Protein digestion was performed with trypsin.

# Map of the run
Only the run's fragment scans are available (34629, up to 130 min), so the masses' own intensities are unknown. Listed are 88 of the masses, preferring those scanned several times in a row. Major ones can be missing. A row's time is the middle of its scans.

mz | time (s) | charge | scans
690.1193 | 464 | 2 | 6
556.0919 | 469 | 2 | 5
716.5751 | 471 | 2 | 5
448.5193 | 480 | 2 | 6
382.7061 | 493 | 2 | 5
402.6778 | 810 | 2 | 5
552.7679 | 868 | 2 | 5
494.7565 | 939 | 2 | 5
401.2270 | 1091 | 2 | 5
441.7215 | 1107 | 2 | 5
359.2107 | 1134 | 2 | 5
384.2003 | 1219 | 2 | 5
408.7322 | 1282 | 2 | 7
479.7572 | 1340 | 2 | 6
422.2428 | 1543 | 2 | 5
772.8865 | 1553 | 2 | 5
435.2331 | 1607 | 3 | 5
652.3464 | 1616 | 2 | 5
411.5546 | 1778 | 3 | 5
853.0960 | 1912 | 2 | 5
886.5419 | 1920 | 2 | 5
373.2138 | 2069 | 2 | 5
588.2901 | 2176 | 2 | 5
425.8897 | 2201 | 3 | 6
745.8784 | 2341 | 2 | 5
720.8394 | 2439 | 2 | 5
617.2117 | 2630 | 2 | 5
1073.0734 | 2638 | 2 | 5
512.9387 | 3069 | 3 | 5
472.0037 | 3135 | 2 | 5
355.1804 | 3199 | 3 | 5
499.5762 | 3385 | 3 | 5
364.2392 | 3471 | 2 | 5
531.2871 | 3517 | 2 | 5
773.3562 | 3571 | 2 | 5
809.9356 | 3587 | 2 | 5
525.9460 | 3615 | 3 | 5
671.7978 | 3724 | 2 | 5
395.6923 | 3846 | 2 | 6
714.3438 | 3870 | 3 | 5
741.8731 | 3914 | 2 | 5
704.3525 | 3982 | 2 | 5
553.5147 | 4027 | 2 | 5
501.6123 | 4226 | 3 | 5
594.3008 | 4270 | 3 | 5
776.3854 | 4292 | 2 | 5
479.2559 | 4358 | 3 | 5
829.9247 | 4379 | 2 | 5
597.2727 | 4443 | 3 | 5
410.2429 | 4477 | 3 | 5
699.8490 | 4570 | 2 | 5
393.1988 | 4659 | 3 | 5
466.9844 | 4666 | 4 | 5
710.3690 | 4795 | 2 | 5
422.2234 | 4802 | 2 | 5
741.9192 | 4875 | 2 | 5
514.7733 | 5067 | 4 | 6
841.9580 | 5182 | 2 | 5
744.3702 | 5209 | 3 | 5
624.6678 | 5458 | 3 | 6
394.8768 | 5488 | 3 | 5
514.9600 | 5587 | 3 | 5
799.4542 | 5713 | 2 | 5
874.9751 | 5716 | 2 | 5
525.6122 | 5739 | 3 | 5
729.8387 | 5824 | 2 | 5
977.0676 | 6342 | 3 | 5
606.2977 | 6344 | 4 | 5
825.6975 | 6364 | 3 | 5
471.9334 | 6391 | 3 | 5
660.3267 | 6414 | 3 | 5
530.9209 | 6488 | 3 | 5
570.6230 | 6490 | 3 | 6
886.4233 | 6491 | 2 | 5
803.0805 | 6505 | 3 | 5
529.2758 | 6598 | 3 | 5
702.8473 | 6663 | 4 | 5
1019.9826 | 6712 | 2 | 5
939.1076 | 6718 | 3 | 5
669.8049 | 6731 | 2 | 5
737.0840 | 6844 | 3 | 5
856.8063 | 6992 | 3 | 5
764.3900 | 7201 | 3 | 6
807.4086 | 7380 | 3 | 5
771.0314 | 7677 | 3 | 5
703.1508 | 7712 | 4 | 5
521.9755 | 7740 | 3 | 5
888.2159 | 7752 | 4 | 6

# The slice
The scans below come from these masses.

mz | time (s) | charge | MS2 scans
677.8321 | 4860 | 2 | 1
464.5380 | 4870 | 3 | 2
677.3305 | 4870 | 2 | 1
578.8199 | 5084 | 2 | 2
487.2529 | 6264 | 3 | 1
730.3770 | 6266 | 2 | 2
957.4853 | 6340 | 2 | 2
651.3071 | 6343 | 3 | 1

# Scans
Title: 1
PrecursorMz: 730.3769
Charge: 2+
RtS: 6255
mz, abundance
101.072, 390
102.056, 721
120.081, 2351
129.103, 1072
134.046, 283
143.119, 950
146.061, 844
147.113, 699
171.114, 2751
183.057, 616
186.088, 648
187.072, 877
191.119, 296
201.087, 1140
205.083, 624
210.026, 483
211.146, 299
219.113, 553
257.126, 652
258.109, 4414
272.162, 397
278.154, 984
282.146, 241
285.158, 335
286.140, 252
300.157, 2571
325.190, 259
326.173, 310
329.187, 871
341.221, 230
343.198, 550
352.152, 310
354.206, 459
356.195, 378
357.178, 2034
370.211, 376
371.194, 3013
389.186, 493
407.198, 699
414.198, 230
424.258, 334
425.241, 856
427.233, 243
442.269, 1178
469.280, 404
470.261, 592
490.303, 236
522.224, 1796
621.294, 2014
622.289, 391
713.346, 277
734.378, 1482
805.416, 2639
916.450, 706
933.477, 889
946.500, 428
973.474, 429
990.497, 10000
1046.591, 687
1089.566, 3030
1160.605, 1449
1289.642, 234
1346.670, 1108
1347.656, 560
Candidate: IGEAVGQAIVDEMK (99%)
Fragment ions: Imm-Q 101.07; Imm-E 102.06; y1-H2O 129.10; a2 143.12; y1 147.11; b2 171.11; GQ internal 186.09; GE internal 187.07; EA internal 201.09; GQA internal 257.13; GEA internal 258.11; a3 272.16; y2 278.15; b3-H2O 282.15; VGQ internal 285.16; b3 300.16; a4 343.20; AVGQ internal 356.20; GEAV internal 357.18; GQAI internal 370.21; b4 371.19; y3-H2O 389.19; y3 407.20; a5 442.27; b5 470.26; y4 522.22; y5 621.29; y6 734.38; y7 805.42; y8-NH3 916.45; y8 933.48; y9-NH3 973.47; y9 990.50; y10 1089.57; y11 1160.61; y12 1289.64; y13 1346.67

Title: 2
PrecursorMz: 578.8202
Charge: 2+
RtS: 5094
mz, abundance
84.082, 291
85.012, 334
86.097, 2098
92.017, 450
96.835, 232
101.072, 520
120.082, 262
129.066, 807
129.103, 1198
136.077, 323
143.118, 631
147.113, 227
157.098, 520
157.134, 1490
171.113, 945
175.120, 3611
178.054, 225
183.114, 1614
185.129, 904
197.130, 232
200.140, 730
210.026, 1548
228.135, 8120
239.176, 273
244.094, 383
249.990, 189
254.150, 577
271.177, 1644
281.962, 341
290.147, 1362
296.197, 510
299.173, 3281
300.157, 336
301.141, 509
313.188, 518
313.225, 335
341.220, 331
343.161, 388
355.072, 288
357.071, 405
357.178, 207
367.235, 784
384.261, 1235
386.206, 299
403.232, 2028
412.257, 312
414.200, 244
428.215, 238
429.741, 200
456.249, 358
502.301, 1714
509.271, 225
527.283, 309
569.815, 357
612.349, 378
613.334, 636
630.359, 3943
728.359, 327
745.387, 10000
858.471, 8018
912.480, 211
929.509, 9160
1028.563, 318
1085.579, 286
Candidate: AGVALDQVLDR (99%)
Fragment ions: Imm-L/I 86.10; a2 101.07; b2 129.07; GV-CO internal 129.10; VA-CO internal 143.12; GV internal 157.10; AL-CO internal 157.13; VA internal 171.11; y1 175.12; AL internal 185.13; a3 200.14; b3 228.14; DQ internal 244.09; a4 271.18; y2 290.15; b4 299.17; ALD internal 300.16; QVL internal 341.22; DQV internal 343.16; LDQ internal 357.18; a5 384.26; y3-NH3 386.21; y3 403.23; b5 412.26; ALDQ internal 428.22; y7++ 429.74; y8-H2O++ 456.25; y4 502.30; b6-H2O 509.27; b6 527.28; precursor-H2O++ 569.82; y5-H2O 612.35; y5-NH3 613.33; y5 630.36; y6-NH3 728.36; y6 745.39; y7 858.47; y8-NH3 912.48; y8 929.51

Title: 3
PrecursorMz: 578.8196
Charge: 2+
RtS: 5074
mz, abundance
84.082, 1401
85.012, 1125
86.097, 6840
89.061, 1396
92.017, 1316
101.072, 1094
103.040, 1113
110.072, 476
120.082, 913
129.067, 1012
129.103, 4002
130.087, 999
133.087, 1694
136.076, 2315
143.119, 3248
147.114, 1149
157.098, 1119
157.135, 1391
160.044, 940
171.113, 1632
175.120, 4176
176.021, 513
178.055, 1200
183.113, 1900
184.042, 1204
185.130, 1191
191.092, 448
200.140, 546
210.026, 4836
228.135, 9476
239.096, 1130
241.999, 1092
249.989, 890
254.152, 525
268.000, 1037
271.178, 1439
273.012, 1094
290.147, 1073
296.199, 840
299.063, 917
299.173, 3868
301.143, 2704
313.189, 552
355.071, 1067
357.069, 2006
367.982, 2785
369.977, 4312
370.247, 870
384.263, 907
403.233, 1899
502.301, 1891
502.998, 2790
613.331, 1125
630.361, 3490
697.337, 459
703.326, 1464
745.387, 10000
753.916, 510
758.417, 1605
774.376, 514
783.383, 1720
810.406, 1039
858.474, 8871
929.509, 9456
The same precursor as scan 2 and at about the same time. The peaks in common include that scan's y1, y2, y3, y4, y5, y6, y7 and y8.
Candidate: AGVALDQVLDR (99%)
Fragment ions: Imm-L/I 86.10; a2 101.07; b2 129.07; GV-CO internal 129.10; VA-CO internal 143.12; GV internal 157.10; AL-CO internal 157.14; VA internal 171.11; y1 175.12; AL internal 185.13; a3 200.14; b3 228.14; a4 271.18; y2 290.15; b4 299.17; y3 403.23; y4 502.30; y5-NH3 613.33; y5 630.36; y6 745.39; y7 858.47; y8 929.51

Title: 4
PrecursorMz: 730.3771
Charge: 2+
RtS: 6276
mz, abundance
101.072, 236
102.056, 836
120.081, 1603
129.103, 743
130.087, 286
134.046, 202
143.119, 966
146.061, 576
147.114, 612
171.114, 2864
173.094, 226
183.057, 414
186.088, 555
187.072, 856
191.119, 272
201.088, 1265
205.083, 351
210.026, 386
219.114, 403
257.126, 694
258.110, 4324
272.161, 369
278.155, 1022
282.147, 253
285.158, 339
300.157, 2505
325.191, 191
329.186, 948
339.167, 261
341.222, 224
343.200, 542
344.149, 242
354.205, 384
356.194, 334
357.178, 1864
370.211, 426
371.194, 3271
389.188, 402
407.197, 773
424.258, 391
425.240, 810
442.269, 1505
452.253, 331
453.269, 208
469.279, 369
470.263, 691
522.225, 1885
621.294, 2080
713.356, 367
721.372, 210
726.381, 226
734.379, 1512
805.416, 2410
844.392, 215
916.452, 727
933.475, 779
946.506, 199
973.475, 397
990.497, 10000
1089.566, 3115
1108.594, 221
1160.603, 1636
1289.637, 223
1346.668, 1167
Same precursor as scan 1 and at about the same time. Shared peaks include that scan's y6, y7, y8, y9, y10, y11, y12 and y13.
Candidate: IGEAVGQAIVDEMK (99%)
Fragment ions: Imm-Q 101.07; Imm-E 102.06; y1-H2O 129.10; y1-NH3 130.09; a2 143.12; y1 147.11; b2 171.11; EA-CO internal 173.09; GQ internal 186.09; GE internal 187.07; EA internal 201.09; GQA internal 257.13; GEA internal 258.11; a3 272.16; y2 278.16; b3-H2O 282.15; VGQ internal 285.16; b3 300.16; a4 343.20; VDE internal 344.15; AVGQ internal 356.19; GEAV internal 357.18; GQAI internal 370.21; b4 371.19; y3-H2O 389.19; y3 407.20; a5 442.27; b5-H2O 452.25; b5 470.26; y4 522.23; y5 621.29; precursor-H2O++ 721.37; b8 726.38; y6 734.38; y7 805.42; y8-NH3 916.45; y8 933.48; y9-NH3 973.48; y9 990.50; y10 1089.57; y11 1160.60; y12 1289.64; y13 1346.67

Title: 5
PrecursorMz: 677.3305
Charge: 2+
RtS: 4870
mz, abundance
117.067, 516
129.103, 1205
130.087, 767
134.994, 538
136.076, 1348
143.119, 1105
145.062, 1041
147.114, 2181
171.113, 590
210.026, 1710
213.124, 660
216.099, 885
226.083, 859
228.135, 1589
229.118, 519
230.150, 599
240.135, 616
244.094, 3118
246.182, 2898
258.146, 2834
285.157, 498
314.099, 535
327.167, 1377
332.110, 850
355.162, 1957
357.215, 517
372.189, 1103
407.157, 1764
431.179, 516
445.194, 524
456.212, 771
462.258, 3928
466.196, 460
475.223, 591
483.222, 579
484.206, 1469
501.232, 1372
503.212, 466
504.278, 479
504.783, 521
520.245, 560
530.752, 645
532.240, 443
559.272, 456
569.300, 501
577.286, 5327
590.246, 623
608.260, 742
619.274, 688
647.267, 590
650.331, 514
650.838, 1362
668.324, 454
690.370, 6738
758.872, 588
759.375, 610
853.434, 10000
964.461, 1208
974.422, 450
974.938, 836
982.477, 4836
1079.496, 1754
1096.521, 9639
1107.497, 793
Candidate: SGINEYIDSEVK (99%)
Fragment ions: a2 117.07; y1-H2O 129.10; y1-NH3 130.09; Imm-Y 136.08; GI-CO internal 143.12; b2 145.06; y1 147.11; GI internal 171.11; NE-CO internal 216.10; NE-H2O internal 226.08; IN internal 228.14; ID internal 229.12; a3 230.15; b3-H2O 240.14; NE internal 244.09; y2 246.18; b3 258.15; GIN internal 285.16; DSE-H2O internal 314.10; DSE internal 332.11; b4-NH3 355.16; y3-H2O 357.22; b4 372.19; NEY internal 407.16; DSEV internal 431.18; IDSE internal 445.19; y4 462.26; b5-H2O 483.22; b5-NH3 484.21; b5 501.23; INEY internal 520.25; y5-H2O 559.27; y5 577.29; b6-NH3 647.27; precursor-H2O++ 668.32; y6 690.37; b7-H2O 759.38; y7 853.43; y8-H2O 964.46; y8 982.48; y9-NH3 1079.50; y9 1096.52

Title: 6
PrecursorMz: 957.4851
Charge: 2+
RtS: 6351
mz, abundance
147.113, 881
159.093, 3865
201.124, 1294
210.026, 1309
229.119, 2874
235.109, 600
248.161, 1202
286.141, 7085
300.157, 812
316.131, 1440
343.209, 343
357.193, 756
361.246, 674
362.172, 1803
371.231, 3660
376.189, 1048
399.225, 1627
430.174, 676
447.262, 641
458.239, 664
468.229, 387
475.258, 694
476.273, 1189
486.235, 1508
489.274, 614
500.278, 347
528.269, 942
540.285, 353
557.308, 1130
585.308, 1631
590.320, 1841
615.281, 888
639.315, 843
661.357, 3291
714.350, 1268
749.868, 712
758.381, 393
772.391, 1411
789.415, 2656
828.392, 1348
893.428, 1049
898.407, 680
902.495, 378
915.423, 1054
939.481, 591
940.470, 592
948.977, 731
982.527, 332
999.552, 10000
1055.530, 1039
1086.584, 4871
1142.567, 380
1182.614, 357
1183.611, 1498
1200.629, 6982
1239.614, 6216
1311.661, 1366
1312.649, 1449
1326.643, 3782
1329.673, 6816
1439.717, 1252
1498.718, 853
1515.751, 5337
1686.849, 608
Candidate: VEGLWENSPIQANDLTK (99%)
Fragment ions: y1 147.11; Imm-W 159.09; a2 201.12; b2 229.12; y2 248.16; b3 286.14; EGL internal 300.16; WE internal 316.13; GLW internal 357.19; y3 361.25; a4 371.23; b4 399.23; WEN internal 430.17; y4 476.27; EGLW internal 486.24; y9++ 500.28; a5 557.31; b5 585.31; y5 590.32; PIQAND internal 639.32; y6 661.36; b6 714.35; y13-NH3++ 749.87; y13++ 758.38; y7-NH3 772.39; y7 789.42; b7 828.39; b8-NH3 898.41; y8 902.50; b8 915.42; precursor-NH3++ 948.98; y9-NH3 982.53; y9 999.55; y10 1086.58; y11-H2O 1182.61; y11-NH3 1183.61; y11 1200.63; y12-H2O 1311.66; y12-NH3 1312.65; y12 1329.67; y13-NH3 1498.72; y13 1515.75

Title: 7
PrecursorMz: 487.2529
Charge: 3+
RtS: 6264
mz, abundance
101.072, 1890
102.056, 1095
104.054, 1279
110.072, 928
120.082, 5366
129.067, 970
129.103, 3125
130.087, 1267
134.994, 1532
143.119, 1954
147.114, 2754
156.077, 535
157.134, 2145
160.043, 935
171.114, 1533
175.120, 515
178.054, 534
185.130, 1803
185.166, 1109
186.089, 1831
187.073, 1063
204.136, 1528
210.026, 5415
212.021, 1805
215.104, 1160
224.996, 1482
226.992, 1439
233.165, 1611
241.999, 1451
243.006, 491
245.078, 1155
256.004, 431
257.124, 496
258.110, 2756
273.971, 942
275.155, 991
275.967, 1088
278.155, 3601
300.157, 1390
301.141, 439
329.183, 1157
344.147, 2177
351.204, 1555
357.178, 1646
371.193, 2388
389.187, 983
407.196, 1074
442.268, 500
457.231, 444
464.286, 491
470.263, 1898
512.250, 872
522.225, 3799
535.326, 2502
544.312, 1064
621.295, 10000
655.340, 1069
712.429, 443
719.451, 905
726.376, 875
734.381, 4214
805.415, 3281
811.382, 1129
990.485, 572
Same neutral mass as scan 1, at another charge and at about the same time. Shared peaks include scan 1's y1, y2, y3, y4, y5, y6, y7 and y9.
Candidate: IGEAVGQAIVDEMK (99%)
Fragment ions: Imm-Q 101.07; Imm-E 102.06; Imm-M 104.05; y1-H2O 129.10; y1-NH3 130.09; a2 143.12; y1 147.11; AI-CO internal 157.13; b2 171.11; AI internal 185.13; GQ internal 186.09; GE internal 187.07; VD internal 215.10; DE internal 245.08; GQA internal 257.12; GEA internal 258.11; y2 278.16; b3 300.16; VDE internal 344.15; GEAV internal 357.18; b4 371.19; y3-H2O 389.19; y3 407.20; a5 442.27; IVDE internal 457.23; b5 470.26; y4 522.23; y5 621.30; b7 655.34; b8 726.38; y6 734.38; y7 805.42; y9 990.49

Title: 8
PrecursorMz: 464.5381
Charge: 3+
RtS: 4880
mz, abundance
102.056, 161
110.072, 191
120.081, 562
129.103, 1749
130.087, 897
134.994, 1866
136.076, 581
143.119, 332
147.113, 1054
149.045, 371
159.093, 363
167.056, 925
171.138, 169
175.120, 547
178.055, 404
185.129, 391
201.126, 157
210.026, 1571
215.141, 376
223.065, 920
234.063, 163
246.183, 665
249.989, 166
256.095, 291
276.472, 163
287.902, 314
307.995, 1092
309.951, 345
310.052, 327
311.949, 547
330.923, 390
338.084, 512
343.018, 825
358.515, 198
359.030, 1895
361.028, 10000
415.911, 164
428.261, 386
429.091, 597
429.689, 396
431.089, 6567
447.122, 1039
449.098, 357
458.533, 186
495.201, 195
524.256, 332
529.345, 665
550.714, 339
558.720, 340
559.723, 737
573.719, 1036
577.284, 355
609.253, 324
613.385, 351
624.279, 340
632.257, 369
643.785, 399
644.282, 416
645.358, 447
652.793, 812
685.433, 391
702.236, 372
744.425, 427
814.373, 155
Candidate: SGINEYIDSEVK, carrying a calcium ion in place of two protons (+37.947 Da) at an undetermined site (40%)
Fragment ions: Imm-E 102.06; y1-H2O 129.10; y1-NH3 130.09; Imm-Y 136.08; y1 147.11; y2 246.18; precursor-H2O+++ 458.53; y5 577.28; y10++ 624.28; y11-H2O++ 643.79; y11-NH3++ 644.28; y11++ 652.79; b6 702.24

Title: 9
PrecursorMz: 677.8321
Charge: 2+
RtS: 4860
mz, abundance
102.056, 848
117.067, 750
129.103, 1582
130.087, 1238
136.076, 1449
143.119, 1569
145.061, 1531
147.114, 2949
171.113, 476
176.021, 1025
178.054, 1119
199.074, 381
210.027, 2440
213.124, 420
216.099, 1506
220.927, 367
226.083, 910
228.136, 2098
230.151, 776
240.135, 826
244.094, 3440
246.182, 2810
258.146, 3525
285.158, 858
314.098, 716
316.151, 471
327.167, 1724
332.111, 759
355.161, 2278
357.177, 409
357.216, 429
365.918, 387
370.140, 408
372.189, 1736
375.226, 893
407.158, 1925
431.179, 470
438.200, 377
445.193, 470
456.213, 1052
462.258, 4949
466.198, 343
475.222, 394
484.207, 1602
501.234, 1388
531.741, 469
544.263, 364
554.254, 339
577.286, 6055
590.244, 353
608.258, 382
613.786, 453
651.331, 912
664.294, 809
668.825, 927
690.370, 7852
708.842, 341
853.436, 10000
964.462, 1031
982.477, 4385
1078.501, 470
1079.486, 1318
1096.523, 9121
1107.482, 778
Candidate: SGINEYIDSEVK isolated at M+1 (99%)
Fragment ions: Imm-E 102.06; a2 117.07; y1-H2O 129.10; y1-NH3 130.09; Imm-Y 136.08; GI-CO internal 143.12; b2 145.06; y1 147.11; GI internal 171.11; NE-CO internal 216.10; NE-H2O internal 226.08; IN internal 228.14; a3 230.15; b3-H2O 240.14; NE internal 244.09; y2 246.18; b3 258.15; GIN internal 285.16; DSE-H2O internal 314.10; IDS internal 316.15; DSE internal 332.11; b4-NH3 355.16; INE internal 357.18; y3-H2O 357.22; b4 372.19; y3 375.23; NEY internal 407.16; DSEV internal 431.18; IDSE internal 445.19; y4 462.26; b5-NH3 484.21; b5 501.23; y5 577.29; b6 664.29; precursor-NH3++ 668.83; y6 690.37; y7 853.44; y8-H2O 964.46; y8 982.48; y9-H2O 1078.50; y9-NH3 1079.49; y9 1096.52

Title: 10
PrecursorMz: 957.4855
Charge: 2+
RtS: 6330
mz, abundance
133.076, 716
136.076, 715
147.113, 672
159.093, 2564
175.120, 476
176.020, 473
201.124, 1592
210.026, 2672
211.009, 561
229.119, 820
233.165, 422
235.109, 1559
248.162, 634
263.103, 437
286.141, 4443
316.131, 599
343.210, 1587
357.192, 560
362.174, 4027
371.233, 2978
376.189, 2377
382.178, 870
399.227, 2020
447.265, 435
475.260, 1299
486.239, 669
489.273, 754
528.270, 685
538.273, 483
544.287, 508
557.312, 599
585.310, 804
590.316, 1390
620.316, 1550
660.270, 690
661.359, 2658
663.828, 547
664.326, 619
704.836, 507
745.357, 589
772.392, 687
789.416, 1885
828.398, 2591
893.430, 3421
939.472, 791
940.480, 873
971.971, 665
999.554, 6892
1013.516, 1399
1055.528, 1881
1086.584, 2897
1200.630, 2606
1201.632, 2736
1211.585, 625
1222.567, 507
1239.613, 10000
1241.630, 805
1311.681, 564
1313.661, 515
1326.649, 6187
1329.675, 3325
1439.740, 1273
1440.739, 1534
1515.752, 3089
The same precursor as scan 6 and at about the same time. Shared peaks include that scan's y5, y6, y7, y9, y10, y11, y12 and y13.
Candidate: VEGLWENSPIQANDLTK (99%)
Fragment ions: y1 147.11; Imm-W 159.09; a2 201.12; b2 229.12; y2 248.16; b3 286.14; GLW internal 357.19; a4 371.23; b4 399.23; EGLW internal 486.24; a5 557.31; b5 585.31; y5 590.32; y6 661.36; y7-NH3 772.39; y7 789.42; b7 828.40; y9 999.55; y10 1086.58; y11 1200.63; y11 isotope 1201.63; y12 1329.68; y13 1515.75

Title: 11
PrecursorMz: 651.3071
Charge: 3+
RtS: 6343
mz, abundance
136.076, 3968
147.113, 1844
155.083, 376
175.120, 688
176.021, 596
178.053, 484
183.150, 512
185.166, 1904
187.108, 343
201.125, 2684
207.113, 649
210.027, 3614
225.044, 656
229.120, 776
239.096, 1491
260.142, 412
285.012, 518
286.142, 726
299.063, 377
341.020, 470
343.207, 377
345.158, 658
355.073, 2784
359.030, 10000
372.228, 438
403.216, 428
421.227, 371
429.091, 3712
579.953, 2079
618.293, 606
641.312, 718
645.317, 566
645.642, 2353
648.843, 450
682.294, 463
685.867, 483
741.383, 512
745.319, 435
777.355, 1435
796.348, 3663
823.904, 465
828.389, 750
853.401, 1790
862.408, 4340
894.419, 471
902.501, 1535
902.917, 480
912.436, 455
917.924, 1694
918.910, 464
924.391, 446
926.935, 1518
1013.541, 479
Candidate: no reliable match

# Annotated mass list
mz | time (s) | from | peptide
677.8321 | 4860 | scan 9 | SGINEYIDSEVK isolated at M+1
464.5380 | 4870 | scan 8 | SGINEYIDSEVK, carrying a calcium ion in place of two protons (+37.947 Da) at an undetermined site (only a guess)
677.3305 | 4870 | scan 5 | SGINEYIDSEVK
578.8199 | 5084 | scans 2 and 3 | AGVALDQVLDR
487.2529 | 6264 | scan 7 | IGEAVGQAIVDEMK
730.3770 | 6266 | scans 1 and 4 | IGEAVGQAIVDEMK
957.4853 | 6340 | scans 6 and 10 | VEGLWENSPIQANDLTK
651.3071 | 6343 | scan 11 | unassigned